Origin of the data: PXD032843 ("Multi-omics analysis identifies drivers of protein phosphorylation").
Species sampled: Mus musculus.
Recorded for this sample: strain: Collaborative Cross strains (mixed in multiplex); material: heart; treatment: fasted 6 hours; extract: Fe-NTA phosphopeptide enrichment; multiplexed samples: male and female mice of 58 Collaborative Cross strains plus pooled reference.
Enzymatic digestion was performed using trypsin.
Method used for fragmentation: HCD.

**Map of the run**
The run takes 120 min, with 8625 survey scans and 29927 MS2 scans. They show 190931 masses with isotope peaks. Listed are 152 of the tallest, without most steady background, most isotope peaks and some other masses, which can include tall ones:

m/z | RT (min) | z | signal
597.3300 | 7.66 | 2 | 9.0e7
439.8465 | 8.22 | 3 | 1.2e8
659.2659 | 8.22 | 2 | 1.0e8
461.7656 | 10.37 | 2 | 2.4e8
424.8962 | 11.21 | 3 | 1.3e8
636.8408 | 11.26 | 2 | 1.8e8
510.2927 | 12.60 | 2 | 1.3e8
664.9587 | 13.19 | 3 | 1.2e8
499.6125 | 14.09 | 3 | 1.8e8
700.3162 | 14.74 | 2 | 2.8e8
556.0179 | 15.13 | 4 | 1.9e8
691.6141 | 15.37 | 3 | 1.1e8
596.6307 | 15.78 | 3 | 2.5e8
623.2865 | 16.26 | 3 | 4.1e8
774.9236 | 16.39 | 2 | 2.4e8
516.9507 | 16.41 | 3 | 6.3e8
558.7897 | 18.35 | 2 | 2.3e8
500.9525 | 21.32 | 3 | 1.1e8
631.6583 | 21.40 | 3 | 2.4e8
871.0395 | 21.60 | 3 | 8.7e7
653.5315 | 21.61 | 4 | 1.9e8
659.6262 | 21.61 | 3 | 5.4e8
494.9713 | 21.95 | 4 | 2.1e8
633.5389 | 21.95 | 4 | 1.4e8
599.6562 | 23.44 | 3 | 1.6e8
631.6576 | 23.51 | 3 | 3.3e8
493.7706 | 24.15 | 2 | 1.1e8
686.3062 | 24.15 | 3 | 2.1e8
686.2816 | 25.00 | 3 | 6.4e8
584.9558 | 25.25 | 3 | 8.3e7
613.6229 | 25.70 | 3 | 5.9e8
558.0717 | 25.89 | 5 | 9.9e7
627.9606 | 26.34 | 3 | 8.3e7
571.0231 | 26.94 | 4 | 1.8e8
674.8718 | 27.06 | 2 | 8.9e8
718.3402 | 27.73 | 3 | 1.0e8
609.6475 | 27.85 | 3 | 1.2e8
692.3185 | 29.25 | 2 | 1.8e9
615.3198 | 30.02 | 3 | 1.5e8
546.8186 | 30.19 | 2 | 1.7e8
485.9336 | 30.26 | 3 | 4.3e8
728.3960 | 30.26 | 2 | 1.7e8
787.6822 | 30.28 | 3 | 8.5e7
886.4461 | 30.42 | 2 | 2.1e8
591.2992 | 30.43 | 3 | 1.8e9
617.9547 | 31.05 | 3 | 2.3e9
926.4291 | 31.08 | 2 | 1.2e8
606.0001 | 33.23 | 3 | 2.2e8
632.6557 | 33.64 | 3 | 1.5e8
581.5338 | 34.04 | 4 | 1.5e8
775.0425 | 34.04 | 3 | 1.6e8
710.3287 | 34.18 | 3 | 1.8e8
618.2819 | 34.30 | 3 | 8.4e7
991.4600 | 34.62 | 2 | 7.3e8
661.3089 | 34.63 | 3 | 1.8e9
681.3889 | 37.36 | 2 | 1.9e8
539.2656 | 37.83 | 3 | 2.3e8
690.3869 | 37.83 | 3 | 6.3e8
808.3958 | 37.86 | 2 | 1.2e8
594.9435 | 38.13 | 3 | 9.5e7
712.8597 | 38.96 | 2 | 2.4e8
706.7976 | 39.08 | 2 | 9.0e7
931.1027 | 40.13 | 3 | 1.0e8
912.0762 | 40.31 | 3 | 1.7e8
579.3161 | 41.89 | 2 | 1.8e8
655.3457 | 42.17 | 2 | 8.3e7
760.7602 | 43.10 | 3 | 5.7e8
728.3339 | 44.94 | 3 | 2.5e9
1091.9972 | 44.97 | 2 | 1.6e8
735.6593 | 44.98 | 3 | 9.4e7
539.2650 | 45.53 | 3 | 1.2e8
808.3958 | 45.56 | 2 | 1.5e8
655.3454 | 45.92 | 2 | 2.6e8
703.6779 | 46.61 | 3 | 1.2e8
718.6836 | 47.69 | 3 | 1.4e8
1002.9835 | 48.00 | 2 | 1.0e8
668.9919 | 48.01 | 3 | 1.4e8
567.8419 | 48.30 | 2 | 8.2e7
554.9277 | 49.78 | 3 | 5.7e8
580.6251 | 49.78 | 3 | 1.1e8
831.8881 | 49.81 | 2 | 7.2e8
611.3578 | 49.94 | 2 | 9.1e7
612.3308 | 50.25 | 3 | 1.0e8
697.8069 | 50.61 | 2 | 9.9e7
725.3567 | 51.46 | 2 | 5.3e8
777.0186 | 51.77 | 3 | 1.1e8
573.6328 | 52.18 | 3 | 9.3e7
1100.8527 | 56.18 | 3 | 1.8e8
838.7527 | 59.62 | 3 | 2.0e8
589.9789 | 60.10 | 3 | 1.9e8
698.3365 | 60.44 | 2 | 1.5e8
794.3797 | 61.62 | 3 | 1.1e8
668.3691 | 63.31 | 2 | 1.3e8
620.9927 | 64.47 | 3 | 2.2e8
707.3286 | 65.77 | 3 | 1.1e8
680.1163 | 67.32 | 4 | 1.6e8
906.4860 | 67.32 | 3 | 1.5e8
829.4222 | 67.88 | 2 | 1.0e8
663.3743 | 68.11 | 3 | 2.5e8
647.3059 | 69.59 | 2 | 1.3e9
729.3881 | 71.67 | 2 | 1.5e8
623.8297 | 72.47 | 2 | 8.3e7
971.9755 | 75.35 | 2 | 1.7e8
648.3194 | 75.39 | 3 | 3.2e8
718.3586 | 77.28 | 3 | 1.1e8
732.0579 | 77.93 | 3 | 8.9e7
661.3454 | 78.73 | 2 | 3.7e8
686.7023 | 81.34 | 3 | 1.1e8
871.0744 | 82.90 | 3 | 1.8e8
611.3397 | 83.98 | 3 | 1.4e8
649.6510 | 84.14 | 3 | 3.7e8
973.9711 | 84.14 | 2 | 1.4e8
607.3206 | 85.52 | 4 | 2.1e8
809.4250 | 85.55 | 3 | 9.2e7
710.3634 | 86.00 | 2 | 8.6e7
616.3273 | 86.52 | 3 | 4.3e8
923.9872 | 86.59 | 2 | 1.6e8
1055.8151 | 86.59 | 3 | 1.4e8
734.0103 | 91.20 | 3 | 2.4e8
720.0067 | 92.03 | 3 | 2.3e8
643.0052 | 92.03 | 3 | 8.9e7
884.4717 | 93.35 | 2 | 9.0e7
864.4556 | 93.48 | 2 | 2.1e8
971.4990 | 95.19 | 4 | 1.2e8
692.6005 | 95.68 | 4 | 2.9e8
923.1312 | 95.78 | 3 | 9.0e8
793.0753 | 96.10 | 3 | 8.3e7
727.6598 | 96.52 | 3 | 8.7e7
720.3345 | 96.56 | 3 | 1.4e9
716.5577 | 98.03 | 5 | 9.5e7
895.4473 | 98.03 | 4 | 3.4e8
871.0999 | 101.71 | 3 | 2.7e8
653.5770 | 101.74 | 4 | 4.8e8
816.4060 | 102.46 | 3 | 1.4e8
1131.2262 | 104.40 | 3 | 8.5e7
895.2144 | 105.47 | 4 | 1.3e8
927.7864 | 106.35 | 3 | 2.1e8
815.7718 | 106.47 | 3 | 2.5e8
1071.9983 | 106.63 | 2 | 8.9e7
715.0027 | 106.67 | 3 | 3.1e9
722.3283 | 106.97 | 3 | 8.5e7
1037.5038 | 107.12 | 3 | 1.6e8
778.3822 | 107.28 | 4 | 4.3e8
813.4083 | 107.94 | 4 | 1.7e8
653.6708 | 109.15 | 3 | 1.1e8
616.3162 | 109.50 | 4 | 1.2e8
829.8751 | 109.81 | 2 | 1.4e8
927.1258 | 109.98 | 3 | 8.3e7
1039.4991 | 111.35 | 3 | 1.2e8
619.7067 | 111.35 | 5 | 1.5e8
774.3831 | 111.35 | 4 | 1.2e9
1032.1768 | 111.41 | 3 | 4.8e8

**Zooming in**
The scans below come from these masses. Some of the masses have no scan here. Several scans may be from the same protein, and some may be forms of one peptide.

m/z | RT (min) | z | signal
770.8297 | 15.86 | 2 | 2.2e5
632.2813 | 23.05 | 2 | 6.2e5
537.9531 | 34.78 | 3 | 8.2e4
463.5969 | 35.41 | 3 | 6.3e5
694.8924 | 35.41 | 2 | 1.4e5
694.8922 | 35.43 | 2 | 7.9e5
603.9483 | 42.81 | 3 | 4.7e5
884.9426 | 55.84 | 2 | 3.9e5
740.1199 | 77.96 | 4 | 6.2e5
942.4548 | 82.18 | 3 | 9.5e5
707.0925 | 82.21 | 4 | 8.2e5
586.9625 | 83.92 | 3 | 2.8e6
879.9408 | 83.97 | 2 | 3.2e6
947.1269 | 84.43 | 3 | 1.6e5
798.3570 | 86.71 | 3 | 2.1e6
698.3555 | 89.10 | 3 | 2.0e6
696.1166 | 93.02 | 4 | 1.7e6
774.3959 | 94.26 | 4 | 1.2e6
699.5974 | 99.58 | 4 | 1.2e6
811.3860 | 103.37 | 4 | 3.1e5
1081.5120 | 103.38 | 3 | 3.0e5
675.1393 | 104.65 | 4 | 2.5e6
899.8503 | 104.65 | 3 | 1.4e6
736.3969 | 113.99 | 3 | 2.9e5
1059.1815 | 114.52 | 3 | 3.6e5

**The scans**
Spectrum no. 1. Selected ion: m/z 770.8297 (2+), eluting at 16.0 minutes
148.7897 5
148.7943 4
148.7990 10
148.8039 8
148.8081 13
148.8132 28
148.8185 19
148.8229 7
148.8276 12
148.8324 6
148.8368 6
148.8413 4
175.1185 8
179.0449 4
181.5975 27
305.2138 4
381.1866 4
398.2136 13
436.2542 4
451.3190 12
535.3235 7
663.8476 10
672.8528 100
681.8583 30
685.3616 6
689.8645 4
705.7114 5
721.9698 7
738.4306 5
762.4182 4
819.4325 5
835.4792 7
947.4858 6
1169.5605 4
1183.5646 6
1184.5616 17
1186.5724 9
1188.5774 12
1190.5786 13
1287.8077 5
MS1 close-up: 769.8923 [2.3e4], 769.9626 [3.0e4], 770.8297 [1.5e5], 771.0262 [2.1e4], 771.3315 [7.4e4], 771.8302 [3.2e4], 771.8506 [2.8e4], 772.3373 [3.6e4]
Leading candidate: (tmtpro)-MVS(ph)QSQPGS(ph)R
Match confidence: 50%
Other possibilities: (tmtpro)-MVSQS(ph)QPGS(ph)R - 40%
Protein: CLIP-associating protein 2 (Clasp2, Q8BRT1)
Peak labels under the best match:
- y1, 175.1185
- tag ion, 305.2138
- y4-H3PO4, 398.2136
- b1, 436.2542
- b2, 535.3235
- b5-H3PO4, 819.4325
- b6-H3PO4, 947.4858

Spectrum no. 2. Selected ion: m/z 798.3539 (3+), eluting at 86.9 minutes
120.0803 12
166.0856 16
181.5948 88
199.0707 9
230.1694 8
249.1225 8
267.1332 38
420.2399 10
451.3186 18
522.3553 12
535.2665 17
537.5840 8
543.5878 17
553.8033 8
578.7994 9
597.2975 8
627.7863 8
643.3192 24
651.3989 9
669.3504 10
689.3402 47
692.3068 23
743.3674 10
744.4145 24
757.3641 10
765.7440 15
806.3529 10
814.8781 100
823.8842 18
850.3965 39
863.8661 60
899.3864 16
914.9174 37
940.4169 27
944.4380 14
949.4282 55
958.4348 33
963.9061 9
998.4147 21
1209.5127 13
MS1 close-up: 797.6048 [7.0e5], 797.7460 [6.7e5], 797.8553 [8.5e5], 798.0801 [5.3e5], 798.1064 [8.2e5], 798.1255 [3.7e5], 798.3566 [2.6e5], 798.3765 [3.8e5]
Leading candidate: (tmtpro)-DDAT(ph)PVRDEPMDAESITF
Match confidence: 99%
Other possibilities: none
Protein: E3 ubiquitin-protein ligase RBBP6 (Rbbp6, P97868)
Peak labels:
- immonium F, 120.0803
- y1, 166.0856
- y2-H2O, 249.1225
- y2, 267.1332
- b1, 420.2399
- b2, 535.2665
- b8-H3PO4^2+, 578.7994
- internal PVRDE, 597.2975
- b8^2+, 627.7863
- b9-H3PO4^2+, 643.3192
- b4-H3PO4, 689.3402
- b9^2+, 692.3068
- b11-H3PO4^2+, 757.3641
- b11^2+, 806.3529
- b12-H3PO4^2+, 814.8781
- b13-H3PO4^2+, 850.3965
- b12^2+, 863.8661
- b13^2+, 899.3864
- b14-H3PO4^2+, 914.9174
- b15-H3PO4^2+, 958.4348
- b14^2+, 963.9061
- b15-H2O^2+, 998.4147

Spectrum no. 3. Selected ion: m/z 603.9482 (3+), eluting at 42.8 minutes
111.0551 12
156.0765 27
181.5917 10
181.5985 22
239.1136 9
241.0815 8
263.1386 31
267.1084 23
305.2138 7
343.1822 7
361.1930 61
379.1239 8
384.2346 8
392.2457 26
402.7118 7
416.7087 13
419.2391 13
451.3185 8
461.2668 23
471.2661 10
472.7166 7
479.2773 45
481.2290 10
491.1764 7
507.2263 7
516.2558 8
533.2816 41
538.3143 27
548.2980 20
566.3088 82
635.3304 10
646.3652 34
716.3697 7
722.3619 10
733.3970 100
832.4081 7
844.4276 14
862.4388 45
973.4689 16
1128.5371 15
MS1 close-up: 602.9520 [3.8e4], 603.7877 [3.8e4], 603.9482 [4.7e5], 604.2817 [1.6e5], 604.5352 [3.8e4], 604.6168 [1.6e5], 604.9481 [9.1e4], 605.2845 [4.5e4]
Leading candidate: (tmtpro)-SSSSS(ph)QESLNRPF
Match confidence: 50%
Other possibilities: (tmtpro)-SSSS(ph)SQESLNRPF - 45%
Protein: CLIP-associating protein 2 (Clasp2, Q8BRT1)
Peak labels under the best match:
- y2, 263.1386
- tag ion, 305.2138
- internal LNR, 384.2346
- b1, 392.2457
- y3, 419.2391
- b2-H2O, 461.2668
- internal SLNR, 471.2661
- b2, 479.2773
- y4-NH3, 516.2558
- y4, 533.2816
- a3, 538.3143
- b3-H2O, 548.2980
- b3, 566.3088
- b4-H2O, 635.3304
- y5, 646.3652
- y6-NH3, 716.3697
- b5-H3PO4, 722.3619
- y6, 733.3970
- y7-H2O, 844.4276
- y7, 862.4388
- y8-NH3, 973.4689

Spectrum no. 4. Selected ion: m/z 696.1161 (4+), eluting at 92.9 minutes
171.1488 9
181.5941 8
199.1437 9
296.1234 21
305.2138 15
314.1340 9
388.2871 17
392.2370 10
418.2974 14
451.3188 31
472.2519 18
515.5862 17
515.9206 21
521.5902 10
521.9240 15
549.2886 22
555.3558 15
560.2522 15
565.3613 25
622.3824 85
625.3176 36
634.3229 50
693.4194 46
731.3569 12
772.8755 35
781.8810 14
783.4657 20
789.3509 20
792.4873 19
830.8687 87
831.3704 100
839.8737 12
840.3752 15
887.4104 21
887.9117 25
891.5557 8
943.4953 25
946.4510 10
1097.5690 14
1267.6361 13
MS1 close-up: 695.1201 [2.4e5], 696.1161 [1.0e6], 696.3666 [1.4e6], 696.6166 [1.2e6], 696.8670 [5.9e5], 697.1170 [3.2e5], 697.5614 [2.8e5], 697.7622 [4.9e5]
Leading candidate: (tmtpro)-IHLDC(cam)PGST(ph)PDTIVVVAGNK(tmtpro)
Match confidence: 65%
Other possibilities: (tmtpro)-IHLDC(cam)PGS(ph)TPDTIVVVAGNK(tmtpro) - 30%
Protein: Myosin-binding protein C, cardiac-type (Mybpc3, Q3UIK0)
Peak labels under the best match:
- internal VV-CO, 171.1488
- internal VV, 199.1437
- internal PDT-H2O, 296.1234
- tag ion, 305.2138
- internal PDT, 314.1340
- b4^2+, 392.2370
- b1, 418.2974
- y1, 451.3188
- b5^2+, 472.2519
- b7^2+, 549.2886
- b2, 555.3558
- y2, 565.3613
- y3, 622.3824
- b9-H3PO4^2+, 634.3229
- y4, 693.4194
- b4, 783.4657
- b11^2+, 789.3509
- y5, 792.4873
- b12-H2O^2+, 830.8687
- b12-H2O^2+ isotope, 831.3704
- b12^2+, 839.8737
- b12^2+ isotope, 840.3752
- b13-H2O^2+, 887.4104
- b13-H2O^2+ isotope, 887.9117
- y6, 891.5557
- b5, 943.4953
- b7, 1097.5690
- b9-H3PO4, 1267.6361

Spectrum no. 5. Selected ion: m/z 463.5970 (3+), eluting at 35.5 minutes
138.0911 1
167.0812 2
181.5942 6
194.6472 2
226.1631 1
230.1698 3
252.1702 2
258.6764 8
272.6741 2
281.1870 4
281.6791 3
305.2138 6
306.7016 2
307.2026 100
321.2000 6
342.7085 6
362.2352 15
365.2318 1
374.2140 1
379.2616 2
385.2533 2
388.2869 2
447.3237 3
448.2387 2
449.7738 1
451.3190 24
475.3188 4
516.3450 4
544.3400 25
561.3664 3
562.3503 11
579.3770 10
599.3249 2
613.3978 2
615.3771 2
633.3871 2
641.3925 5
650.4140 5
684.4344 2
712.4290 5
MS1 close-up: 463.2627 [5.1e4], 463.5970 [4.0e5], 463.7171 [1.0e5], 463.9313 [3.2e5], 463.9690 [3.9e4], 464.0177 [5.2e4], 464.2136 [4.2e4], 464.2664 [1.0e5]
Leading candidate: (tmtpro)-GLS(ph)PAQK(tmtpro)
Match confidence: 99%
Other possibilities: none
Protein: Zinc finger protein 638 (Znf638, Q61464)
Peak labels:
- y1^2+, 226.1631
- y2-NH3^2+, 281.6791
- tag ion, 305.2138
- b1, 362.2352
- a2, 447.3237
- y1, 451.3190
- b2, 475.3188
- b3-H3PO4, 544.3400
- y2-H2O, 561.3664
- y2-NH3, 562.3503
- y2, 579.3770
- y3-NH3, 633.3871
- b4-H3PO4, 641.3925
- y3, 650.4140
- b5-H3PO4, 712.4290

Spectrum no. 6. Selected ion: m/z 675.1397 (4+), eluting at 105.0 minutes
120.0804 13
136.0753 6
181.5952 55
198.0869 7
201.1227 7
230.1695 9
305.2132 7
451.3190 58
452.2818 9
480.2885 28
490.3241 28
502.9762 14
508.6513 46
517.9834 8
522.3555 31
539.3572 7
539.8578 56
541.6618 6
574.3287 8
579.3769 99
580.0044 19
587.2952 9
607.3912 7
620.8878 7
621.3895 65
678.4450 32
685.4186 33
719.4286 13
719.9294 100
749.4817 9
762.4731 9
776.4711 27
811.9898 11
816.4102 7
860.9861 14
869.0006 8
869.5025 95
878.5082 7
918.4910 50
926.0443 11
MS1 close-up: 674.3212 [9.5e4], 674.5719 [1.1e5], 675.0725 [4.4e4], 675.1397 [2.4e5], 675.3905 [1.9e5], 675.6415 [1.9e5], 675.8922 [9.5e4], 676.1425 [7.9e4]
Leading candidate: (tmtpro)-K(tmtpro)LEVYQS(ph)IADLAVGAK(tmtpro)
Match confidence: 99%
Other possibilities: none
Protein: Myosin-binding protein C, cardiac-type (Mybpc3, Q3UIK0)
Peak labels:
- immonium Y, 136.0753
- tag ion, 305.2132
- y1, 451.3190
- b3^2+, 490.3241
- y2, 522.3555
- b4^2+, 539.8578
- y3, 579.3769
- b5^2+, 621.3895
- y4, 678.4450
- b6^2+, 685.4186
- b7-H3PO4^2+, 719.9294
- y5, 749.4817
- b8-H3PO4^2+, 776.4711
- b9-H3PO4^2+, 811.9898
- b10-H3PO4^2+, 869.5025
- b10^2+, 918.4910
- b11-H3PO4^2+, 926.0443

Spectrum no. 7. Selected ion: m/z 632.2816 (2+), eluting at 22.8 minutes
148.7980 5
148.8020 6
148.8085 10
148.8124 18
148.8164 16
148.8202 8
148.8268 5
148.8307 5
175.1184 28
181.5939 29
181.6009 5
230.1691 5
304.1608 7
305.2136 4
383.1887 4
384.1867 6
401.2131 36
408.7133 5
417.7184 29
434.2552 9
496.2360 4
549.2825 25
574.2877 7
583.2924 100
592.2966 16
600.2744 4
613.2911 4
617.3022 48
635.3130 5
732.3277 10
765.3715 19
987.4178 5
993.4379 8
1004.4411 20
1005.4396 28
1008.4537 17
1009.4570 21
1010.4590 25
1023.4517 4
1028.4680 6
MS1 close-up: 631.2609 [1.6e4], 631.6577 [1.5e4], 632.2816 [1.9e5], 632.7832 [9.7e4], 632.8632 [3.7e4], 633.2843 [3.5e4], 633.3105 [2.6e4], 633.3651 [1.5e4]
Leading candidate: (tmtpro)-EDFS(ph)PER
Match confidence: 80%
Other possibilities: something unlisted - 20%
Protein: E3 ubiquitin-protein ligase RBBP6 (Rbbp6, P97868), if the peptide is right
Peak labels:
- y1, 175.1184
- y2, 304.1608
- tag ion, 305.2136
- y3-NH3, 384.1867
- y3, 401.2131
- b1, 434.2552
- b2, 549.2825
- prec-H3PO4^2+, 583.2924
- y5-H3PO4, 617.3022
- y6-H3PO4, 732.3277
- b4-H3PO4, 765.3715

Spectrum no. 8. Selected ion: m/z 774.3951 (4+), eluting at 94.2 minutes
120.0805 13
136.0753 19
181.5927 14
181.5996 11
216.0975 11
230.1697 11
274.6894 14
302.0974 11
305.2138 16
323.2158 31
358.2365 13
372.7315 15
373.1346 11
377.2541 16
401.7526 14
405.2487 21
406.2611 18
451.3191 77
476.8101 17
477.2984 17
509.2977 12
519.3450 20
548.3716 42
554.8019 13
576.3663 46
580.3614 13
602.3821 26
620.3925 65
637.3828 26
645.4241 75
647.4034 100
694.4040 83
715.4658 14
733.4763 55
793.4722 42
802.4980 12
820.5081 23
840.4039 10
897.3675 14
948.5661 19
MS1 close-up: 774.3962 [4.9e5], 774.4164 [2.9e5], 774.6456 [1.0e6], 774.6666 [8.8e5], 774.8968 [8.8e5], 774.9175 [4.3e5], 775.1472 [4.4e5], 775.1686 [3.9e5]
Leading candidate: (tmtpro)-TLTISQC(cam)SLADDAAYQC(cam)VVGGEK(tmtpro)
Match confidence: 99%
Other possibilities: none
Protein: Myosin-binding protein C, cardiac-type (Mybpc3, Q3UIK0)
Peak labels:
- immonium Y, 136.0753
- internal SQ, 216.0975
- internal ADD, 302.0974
- tag ion, 305.2138
- internal ADDA, 373.1346
- b1, 406.2611
- y1, 451.3191
- b2, 519.3450
- y2, 580.3614
- b3-H2O, 602.3821
- b3, 620.3925
- y3, 637.3828
- y4, 694.4040
- b4-H2O, 715.4658
- b4, 733.4763
- y5, 793.4722
- b5-H2O, 802.4980
- b5, 820.5081
- b6, 948.5661

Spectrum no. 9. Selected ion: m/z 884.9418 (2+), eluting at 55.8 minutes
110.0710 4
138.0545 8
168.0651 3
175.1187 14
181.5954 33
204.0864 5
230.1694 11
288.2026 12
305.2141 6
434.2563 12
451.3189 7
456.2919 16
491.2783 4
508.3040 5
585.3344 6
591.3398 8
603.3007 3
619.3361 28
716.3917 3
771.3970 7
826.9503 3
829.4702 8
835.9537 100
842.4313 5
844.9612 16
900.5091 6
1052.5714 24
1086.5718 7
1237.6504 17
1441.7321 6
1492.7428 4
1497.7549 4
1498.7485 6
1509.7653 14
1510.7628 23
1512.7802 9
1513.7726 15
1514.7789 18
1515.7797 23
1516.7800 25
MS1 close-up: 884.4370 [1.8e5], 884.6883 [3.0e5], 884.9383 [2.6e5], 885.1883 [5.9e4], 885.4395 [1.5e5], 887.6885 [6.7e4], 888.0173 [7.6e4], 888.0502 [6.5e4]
Leading candidate: (tmtpro)-EGQPLAGEEVS(ph)IR
Match confidence: 99%
Other possibilities: none
Protein: Myosin-binding protein C, cardiac-type (Mybpc3, Q3UIK0)
Peak labels:
- y1, 175.1187
- y2, 288.2026
- tag ion, 305.2141
- b1, 434.2563
- y4-H3PO4, 456.2919
- b2, 491.2783
- y5-H3PO4, 585.3344
- a3, 591.3398
- b3, 619.3361
- b4, 716.3917
- y7-H3PO4, 771.3970
- b5, 829.4702
- prec-H3PO4^2+, 835.9537
- y8-H3PO4, 842.4313
- b6, 900.5091
- y10-H3PO4, 1052.5714
- b8, 1086.5718
- y12-H3PO4, 1237.6504

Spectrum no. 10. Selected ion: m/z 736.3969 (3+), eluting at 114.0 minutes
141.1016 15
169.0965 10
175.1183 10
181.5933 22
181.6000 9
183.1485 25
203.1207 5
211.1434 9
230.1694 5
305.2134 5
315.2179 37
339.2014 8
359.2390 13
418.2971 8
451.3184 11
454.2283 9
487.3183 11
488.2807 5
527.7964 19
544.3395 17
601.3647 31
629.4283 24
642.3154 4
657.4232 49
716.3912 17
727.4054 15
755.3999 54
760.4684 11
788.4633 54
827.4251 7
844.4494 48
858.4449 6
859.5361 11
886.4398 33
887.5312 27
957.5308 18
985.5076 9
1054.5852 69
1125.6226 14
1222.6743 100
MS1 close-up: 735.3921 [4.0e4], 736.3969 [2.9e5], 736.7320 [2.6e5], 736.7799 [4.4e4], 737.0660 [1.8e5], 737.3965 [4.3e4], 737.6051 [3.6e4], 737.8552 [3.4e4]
Leading candidate: (tmtpro)-LS(ph)GIMVPAPIQDLEALR
Match confidence: 99%
Other possibilities: none
Protein: Ataxin-10 (Atxn10, P28658)
Peak labels:
- internal PA-CO, 141.1016
- internal PA, 169.0965
- y1, 175.1183
- internal PI-CO, 183.1485
- internal PI, 211.1434
- tag ion, 305.2134
- internal PIQ, 339.2014
- y3, 359.2390
- b1, 418.2971
- internal PIQD, 454.2283
- b2-H3PO4, 487.3183
- y4, 488.2807
- y9^2+, 527.7964
- b3-H3PO4, 544.3395
- y5, 601.3647
- b3, 642.3154
- b4-H3PO4, 657.4232
- y6, 716.3912
- a4, 727.4054
- b4, 755.3999
- b5-H3PO4, 788.4633
- y7-NH3, 827.4251
- y7, 844.4494
- a5, 858.4449
- b5, 886.4398
- b6-H3PO4, 887.5312
- y8, 957.5308
- b6, 985.5076
- y9, 1054.5852
- y10, 1125.6226
- y11, 1222.6743

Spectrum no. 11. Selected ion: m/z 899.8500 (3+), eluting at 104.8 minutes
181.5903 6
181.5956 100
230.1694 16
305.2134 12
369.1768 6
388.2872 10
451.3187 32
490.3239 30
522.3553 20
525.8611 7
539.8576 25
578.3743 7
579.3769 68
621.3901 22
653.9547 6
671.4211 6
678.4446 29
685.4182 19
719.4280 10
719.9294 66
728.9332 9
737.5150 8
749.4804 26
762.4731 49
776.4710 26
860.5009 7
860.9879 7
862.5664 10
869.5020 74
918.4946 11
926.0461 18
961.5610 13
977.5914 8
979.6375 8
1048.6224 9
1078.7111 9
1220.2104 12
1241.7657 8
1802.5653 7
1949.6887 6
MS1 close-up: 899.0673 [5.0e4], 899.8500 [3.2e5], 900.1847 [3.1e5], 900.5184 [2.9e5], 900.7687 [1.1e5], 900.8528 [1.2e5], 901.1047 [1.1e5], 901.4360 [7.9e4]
Same neutral mass as scan 6, at another charge and at about the same time. Shared peaks include that scan's b5^2+, b6^2+, b10^2+, y1, y2, y3, y4 and y5.
Leading candidate: (tmtpro)-K(tmtpro)LEVYQS(ph)IADLAVGAK(tmtpro)
Match confidence: 99%
Other possibilities: none
Protein: Myosin-binding protein C, cardiac-type (Mybpc3, Q3UIK0)
Peak labels:
- tag ion, 305.2134
- y1, 451.3187
- b3^2+, 490.3239
- y2, 522.3553
- b4^2+, 539.8576
- y3, 579.3769
- b5^2+, 621.3901
- y4, 678.4446
- b6^2+, 685.4182
- b7-H3PO4^2+, 719.9294
- b1, 737.5150
- y5, 749.4804
- b8-H3PO4^2+, 776.4710
- y6, 862.5664
- b10-H3PO4^2+, 869.5020
- b10^2+, 918.4946
- b11-H3PO4^2+, 926.0461
- b12-H3PO4^2+, 961.5610
- y7, 977.5914
- b3, 979.6375
- y8, 1048.6224
- b4, 1078.7111
- b5, 1241.7657

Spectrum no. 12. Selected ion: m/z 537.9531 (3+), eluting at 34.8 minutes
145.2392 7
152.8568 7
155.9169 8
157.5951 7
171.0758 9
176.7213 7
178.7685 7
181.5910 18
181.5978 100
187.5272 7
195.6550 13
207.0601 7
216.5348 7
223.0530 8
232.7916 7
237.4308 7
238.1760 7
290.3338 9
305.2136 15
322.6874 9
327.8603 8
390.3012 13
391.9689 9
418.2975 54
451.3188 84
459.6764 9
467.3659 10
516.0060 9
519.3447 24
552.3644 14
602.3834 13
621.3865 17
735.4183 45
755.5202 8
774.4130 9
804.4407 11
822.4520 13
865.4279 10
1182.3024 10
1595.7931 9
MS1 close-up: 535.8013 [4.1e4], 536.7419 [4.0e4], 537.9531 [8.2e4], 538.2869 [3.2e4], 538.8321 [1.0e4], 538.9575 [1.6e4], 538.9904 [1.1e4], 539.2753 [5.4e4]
Leading candidate: (tmtpro)-ITTDSAS(ph)TK(tmtpro)
Match confidence: 98%
Other possibilities: none
Protein: Pleckstrin homology domain containing, family A member 5 (Plekha5, E9Q6H8)
Peak labels:
- tag ion, 305.2136
- a1, 390.3012
- b1, 418.2975
- y1, 451.3188
- b2, 519.3447
- y2, 552.3644
- b3-H2O, 602.3834
- y3-H3PO4, 621.3865
- b4, 735.4183
- b5-H2O, 804.4407
- b5, 822.4520

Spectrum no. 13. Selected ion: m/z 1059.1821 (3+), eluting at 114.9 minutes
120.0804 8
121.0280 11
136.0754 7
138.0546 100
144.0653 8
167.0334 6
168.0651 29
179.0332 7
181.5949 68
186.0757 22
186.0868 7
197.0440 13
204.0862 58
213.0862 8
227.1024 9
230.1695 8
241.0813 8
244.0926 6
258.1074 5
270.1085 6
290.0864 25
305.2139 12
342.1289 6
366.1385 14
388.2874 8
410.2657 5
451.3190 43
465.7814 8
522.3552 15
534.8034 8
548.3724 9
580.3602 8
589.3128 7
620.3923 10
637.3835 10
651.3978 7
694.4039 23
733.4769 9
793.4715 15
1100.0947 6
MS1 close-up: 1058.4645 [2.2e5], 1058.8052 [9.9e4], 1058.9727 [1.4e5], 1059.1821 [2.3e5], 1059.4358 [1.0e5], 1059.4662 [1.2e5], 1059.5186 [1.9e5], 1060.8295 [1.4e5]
Leading candidate: (tmtpro)-TLTIS(ph)QC(cam)SLADDAAYQC(cam)VVGGEK(tmtpro) at M+1
Match confidence: 85%
Other possibilities: something unlisted - 15%
Protein: Myosin-binding protein C, cardiac-type (Mybpc3, Q3UIK0)
Peak labels:
- immonium Y, 136.0754
- tag ion, 305.2139
- y1, 451.3190
- y2, 580.3602
- b3, 620.3923
- y3, 637.3835
- y4, 694.4039
- b4, 733.4769
- y5, 793.4715

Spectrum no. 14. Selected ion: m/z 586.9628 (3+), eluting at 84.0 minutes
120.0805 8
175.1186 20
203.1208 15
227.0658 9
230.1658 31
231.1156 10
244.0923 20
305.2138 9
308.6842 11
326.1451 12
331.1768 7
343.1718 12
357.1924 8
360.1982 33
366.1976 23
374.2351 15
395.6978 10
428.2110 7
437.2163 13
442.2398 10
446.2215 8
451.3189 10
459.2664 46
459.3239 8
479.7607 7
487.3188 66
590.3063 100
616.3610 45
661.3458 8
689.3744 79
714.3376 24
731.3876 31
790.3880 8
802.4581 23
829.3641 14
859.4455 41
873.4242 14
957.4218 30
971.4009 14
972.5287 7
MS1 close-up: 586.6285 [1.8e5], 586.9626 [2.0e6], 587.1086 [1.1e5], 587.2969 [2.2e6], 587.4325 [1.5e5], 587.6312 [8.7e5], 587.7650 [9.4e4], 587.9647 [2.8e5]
Leading candidate: (tmtpro)-S(ph)LEDQLVMVGQR
Match confidence: 99%
Other possibilities: none
Protein: Myosin-binding protein C, cardiac-type (Mybpc3, Q3UIK0)
Peak labels:
- y1, 175.1186
- internal VM-CO, 203.1208
- internal VM, 231.1156
- internal DQ, 244.0923
- tag ion, 305.2138
- y3-NH3, 343.1718
- y3, 360.1982
- y4-NH3, 442.2398
- y4, 459.2664
- b2-H3PO4, 487.3188
- y5, 590.3063
- b3-H3PO4, 616.3610
- y6, 689.3744
- b3, 714.3376
- b4-H3PO4, 731.3876
- y7, 802.4581
- b4, 829.3641
- b5-H3PO4, 859.4455
- b5, 957.4218
- b6-H3PO4, 972.5287

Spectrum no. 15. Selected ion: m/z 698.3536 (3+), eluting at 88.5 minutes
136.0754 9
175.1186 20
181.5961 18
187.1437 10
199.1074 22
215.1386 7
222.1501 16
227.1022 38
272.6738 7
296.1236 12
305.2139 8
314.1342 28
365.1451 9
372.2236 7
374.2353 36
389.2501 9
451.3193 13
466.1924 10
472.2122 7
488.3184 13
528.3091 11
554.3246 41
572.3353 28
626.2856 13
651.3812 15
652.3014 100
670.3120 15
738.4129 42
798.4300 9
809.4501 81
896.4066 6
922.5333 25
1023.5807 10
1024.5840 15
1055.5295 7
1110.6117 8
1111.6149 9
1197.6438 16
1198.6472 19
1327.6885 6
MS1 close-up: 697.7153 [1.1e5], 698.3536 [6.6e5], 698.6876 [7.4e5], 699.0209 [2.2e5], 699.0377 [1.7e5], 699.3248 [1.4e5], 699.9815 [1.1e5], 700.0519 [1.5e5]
Leading candidate: (tmtpro)-S(ph)PTPESSTIASYVTLR
Match confidence: 99%
Other possibilities: none
Protein: Pleckstrin homology domain containing, family A member 5 (Plekha5, E9Q6H8)
Peak labels:
- immonium Y, 136.0754
- y1, 175.1186
- internal TI-CO, 187.1437
- internal PT, 199.1074
- internal TI, 215.1386
- internal PE, 227.1022
- internal PES-H2O, 296.1236
- tag ion, 305.2139
- internal PES, 314.1342
- y3-NH3, 372.2236
- y3, 389.2501
- b1, 472.2122
- y4, 488.3184
- b3-H3PO4, 572.3353
- y5, 651.3812
- b3-H2O, 652.3014
- b3, 670.3120
- y6, 738.4129
- b5-H3PO4, 798.4300
- y7, 809.4501
- b5, 896.4066
- y8, 922.5333
- y9, 1023.5807
- y10, 1110.6117
- y10 isotope, 1111.6149
- y11, 1197.6438
- y11 isotope, 1198.6472

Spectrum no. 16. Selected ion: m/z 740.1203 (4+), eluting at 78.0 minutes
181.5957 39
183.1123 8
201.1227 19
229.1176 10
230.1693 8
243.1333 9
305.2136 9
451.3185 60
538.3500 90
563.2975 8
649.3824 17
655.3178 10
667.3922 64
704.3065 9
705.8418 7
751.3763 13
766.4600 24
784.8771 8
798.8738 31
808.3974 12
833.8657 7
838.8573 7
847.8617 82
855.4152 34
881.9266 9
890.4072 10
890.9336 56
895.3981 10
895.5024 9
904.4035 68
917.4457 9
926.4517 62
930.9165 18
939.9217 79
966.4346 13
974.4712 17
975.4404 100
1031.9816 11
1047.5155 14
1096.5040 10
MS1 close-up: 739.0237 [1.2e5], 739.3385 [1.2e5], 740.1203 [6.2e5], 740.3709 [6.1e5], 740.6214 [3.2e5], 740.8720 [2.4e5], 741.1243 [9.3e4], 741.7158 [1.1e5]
Leading candidate: (tmtpro)-EESTGPS(ph)PTHTGELAAIEVESK(tmtpro)
Match confidence: 90%
Other possibilities: (tmtpro)-EESTGPSPT(ph)HTGELAAIEVESK(tmtpro) - 5%
Protein: Sorting nexin-15 (Snx15, Q91WE1)
Peak labels under the best match:
- internal EV-CO, 201.1227
- internal EV, 229.1176
- internal EL, 243.1333
- tag ion, 305.2136
- y1, 451.3185
- y2, 538.3500
- b2, 563.2975
- y3-H2O, 649.3824
- b10-H3PO4^2+, 655.3178
- y3, 667.3922
- b10^2+, 704.3065
- b11-H3PO4^2+, 705.8418
- b4, 751.3763
- y4, 766.4600
- b13-H3PO4^2+, 798.8738
- b5, 808.3974
- b13-H2O^2+, 838.8573
- b13^2+, 847.8617
- b14-H3PO4^2+, 855.4152
- b15-H3PO4^2+, 890.9336
- b14-H2O^2+, 895.3981
- y5, 895.5024
- b14^2+, 904.4035
- b16-H3PO4^2+, 926.4517
- b15-H2O^2+, 930.9165
- b15^2+, 939.9217
- b16-H2O^2+, 966.4346
- b7-H3PO4, 974.4712
- b16^2+, 975.4404
- b17^2+, 1031.9816
- b18-H3PO4^2+, 1047.5155
- b18^2+, 1096.5040

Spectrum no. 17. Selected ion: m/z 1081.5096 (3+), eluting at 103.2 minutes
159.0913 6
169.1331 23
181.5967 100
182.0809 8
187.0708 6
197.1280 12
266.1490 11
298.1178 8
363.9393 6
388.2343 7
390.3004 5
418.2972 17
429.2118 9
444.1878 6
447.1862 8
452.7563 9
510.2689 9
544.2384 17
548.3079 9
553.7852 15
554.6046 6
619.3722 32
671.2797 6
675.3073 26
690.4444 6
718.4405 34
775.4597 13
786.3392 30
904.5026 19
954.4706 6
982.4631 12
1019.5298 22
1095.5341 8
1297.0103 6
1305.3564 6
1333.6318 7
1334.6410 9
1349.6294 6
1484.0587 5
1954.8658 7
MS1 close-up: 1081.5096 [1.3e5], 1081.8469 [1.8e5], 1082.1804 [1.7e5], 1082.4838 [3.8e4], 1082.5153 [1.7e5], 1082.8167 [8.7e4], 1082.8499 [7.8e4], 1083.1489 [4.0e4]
Leading candidate: (tmtpro)-ISNVGEDSC(cam)TVQWEPPAYDGGQPVLGY
Match confidence: 90%
Other possibilities: none
Protein: Myosin-binding protein C, cardiac-type (Mybpc3, Q3UIK0)
Peak labels:
- immonium W, 159.0913
- y1, 182.0809
- internal PPA, 266.1490
- a1, 390.3004
- b1, 418.2972
- internal PPAY, 429.2118
- internal QWE, 444.1878
- internal PAYD, 447.1862
- internal PPAYD, 544.2384
- y5, 548.3079
- b3, 619.3722
- a4, 690.4444
- b4, 718.4405
- b5, 775.4597
- b6, 904.5026
- b7, 1019.5298
- y13, 1333.6318
- y13 isotope, 1334.6410
- b10-H2O, 1349.6294

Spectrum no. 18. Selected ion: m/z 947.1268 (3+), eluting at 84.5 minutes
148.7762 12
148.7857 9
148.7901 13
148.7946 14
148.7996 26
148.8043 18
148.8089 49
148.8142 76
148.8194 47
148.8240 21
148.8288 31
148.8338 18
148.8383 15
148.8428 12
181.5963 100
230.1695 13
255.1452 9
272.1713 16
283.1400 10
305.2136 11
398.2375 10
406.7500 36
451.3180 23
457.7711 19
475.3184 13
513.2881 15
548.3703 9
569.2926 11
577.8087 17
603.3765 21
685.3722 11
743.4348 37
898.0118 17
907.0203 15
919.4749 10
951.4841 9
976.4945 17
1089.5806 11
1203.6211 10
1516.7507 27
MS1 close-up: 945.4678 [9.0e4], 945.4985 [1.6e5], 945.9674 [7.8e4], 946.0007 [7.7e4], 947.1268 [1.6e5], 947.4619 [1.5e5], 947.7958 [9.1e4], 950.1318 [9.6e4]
Leading candidate: (tmtpro)-GLQAS(ph)PGQEAPSENLGSFHYLPR
Match confidence: 90%
Other possibilities: none
Protein: DNA excision repair protein ERCC-6-like (Ercc6l, Q8BHK9)
Peak labels:
- y2-NH3, 255.1452
- y2, 272.1713
- internal PGQ, 283.1400
- tag ion, 305.2136
- b2, 475.3184
- b3, 603.3765
- y5, 685.3722
- b5-H3PO4, 743.4348
- y7, 919.4749
- y8, 976.4945
- y9, 1089.5806
- y10, 1203.6211
- y13, 1516.7507

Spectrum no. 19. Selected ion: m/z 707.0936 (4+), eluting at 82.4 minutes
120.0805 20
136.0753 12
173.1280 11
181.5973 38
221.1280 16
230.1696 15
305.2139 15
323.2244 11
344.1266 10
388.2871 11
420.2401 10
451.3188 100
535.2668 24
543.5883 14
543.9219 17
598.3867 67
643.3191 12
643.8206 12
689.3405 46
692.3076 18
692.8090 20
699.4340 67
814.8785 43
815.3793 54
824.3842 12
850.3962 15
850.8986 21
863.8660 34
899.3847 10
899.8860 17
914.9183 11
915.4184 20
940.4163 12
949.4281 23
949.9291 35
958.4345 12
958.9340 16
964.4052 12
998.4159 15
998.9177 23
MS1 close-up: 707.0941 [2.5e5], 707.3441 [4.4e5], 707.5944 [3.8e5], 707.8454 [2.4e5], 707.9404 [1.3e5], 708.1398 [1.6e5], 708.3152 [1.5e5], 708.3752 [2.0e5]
Relative to scan 2, this peptide measures about 432.31 Da heavier. Recurring here: scan 2's b1, b2, b9^2+, b12^2+ and b13^2+. Shifted by that mass: scan 2's y1 to 598.3867 (y2 here), y2 to 699.4340 (y3 here).
Leading candidate: (tmtpro)-DDAT(ph)PVRDEPMDAESITFK(tmtpro)
Match confidence: 99%
Other possibilities: none
Protein: E3 ubiquitin-protein ligase RBBP6 (Rbbp6, P97868)
Peak labels:
- immonium F, 120.0805
- tag ion, 305.2139
- internal PMD, 344.1266
- b1, 420.2401
- y1, 451.3188
- b2, 535.2668
- y2, 598.3867
- b9-H3PO4^2+, 643.3191
- b9-H3PO4^2+ isotope, 643.8206
- b4-H3PO4, 689.3405
- b9^2+, 692.3076
- b9^2+ isotope, 692.8090
- y3, 699.4340
- b12-H3PO4^2+, 814.8785
- b12-H3PO4^2+ isotope, 815.3793
- b13-H3PO4^2+, 850.3962
- b13-H3PO4^2+ isotope, 850.8986
- b12^2+, 863.8660
- b13^2+, 899.3847
- b13^2+ isotope, 899.8860
- b14-H3PO4^2+, 914.9183
- b14-H3PO4^2+ isotope, 915.4184
- b15-H3PO4^2+, 958.4345
- b15-H3PO4^2+ isotope, 958.9340
- b15-H2O^2+, 998.4159
- b15-NH3^2+, 998.9177

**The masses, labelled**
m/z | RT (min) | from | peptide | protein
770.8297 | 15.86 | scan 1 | (tmtpro)-MVS(ph)QSQPGS(ph)R (site uncertain) | Clasp2
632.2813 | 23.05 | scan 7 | (tmtpro)-EDFS(ph)PER (uncertain) | Rbbp6, if the peptide is right
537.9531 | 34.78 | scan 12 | (tmtpro)-ITTDSAS(ph)TK(tmtpro) | Plekha5
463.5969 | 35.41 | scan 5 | (tmtpro)-GLS(ph)PAQK(tmtpro) | Znf638
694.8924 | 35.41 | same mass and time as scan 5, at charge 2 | (tmtpro)-GLS(ph)PAQK(tmtpro) | Znf638
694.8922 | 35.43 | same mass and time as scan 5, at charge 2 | (tmtpro)-GLS(ph)PAQK(tmtpro) | Znf638
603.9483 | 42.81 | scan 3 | (tmtpro)-SSSSS(ph)QESLNRPF (site uncertain) | Clasp2
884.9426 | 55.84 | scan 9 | (tmtpro)-EGQPLAGEEVS(ph)IR | Mybpc3
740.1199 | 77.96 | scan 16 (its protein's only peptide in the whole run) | (tmtpro)-EESTGPS(ph)PTHTGELAAIEVESK(tmtpro) (site uncertain) | Snx15 (rests on one peptide)
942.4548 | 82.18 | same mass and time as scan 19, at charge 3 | (tmtpro)-DDAT(ph)PVRDEPMDAESITFK(tmtpro) | Rbbp6
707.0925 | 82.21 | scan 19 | (tmtpro)-DDAT(ph)PVRDEPMDAESITFK(tmtpro) | Rbbp6
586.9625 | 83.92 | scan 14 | (tmtpro)-S(ph)LEDQLVMVGQR | Mybpc3
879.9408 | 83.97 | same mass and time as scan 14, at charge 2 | (tmtpro)-S(ph)LEDQLVMVGQR | Mybpc3
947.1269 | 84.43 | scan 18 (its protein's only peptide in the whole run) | (tmtpro)-GLQAS(ph)PGQEAPSENLGSFHYLPR | Ercc6l (rests on one peptide)
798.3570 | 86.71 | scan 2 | (tmtpro)-DDAT(ph)PVRDEPMDAESITF | Rbbp6
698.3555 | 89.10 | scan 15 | (tmtpro)-S(ph)PTPESSTIASYVTLR | Plekha5
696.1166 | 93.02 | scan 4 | (tmtpro)-IHLDC(cam)PGST(ph)PDTIVVVAGNK(tmtpro) (site uncertain) | Mybpc3
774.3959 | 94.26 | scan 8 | (tmtpro)-TLTISQC(cam)SLADDAAYQC(cam)VVGGEK(tmtpro) | Mybpc3
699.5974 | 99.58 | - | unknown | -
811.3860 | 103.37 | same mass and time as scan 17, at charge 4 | (tmtpro)-ISNVGEDSC(cam)TVQWEPPAYDGGQPVLGY | Mybpc3
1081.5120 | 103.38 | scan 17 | (tmtpro)-ISNVGEDSC(cam)TVQWEPPAYDGGQPVLGY | Mybpc3
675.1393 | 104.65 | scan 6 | (tmtpro)-K(tmtpro)LEVYQS(ph)IADLAVGAK(tmtpro) | Mybpc3
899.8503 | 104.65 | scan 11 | (tmtpro)-K(tmtpro)LEVYQS(ph)IADLAVGAK(tmtpro) | Mybpc3
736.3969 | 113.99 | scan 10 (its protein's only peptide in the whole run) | (tmtpro)-LS(ph)GIMVPAPIQDLEALR | Atxn10 (rests on one peptide)
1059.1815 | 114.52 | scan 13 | (tmtpro)-TLTIS(ph)QC(cam)SLADDAAYQC(cam)VVGGEK(tmtpro) at M+1 | Mybpc3

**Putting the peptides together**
- Scans 1 and 3: 2 peptides of CLIP-associating protein 2 (Clasp2, Q8BRT1). These scans cover residues 329-341 and 457-466 of its 1286 residues.
- Scans 2 and 19: 2 peptides of E3 ubiquitin-protein ligase RBBP6 (Rbbp6, P97868). These scans cover residues 982-1000 of its 1790 residues. Scan 7 may belong here too.
- Scans 4, 6, 8, 9, 11, 13, 14 and 17: 6 peptides of Myosin-binding protein C, cardiac-type (Mybpc3, Q3UIK0). These scans cover residues 424-446, 463-474, 548-563, 651-670, 784-810 and 1014-1026 of its 1278 residues.
- Scans 12 and 15: 2 peptides of Pleckstrin homology domain containing, family A member 5 (Plekha5, E9Q6H8). These scans cover residues 287-295 and 1020-1035 of its 1269 residues.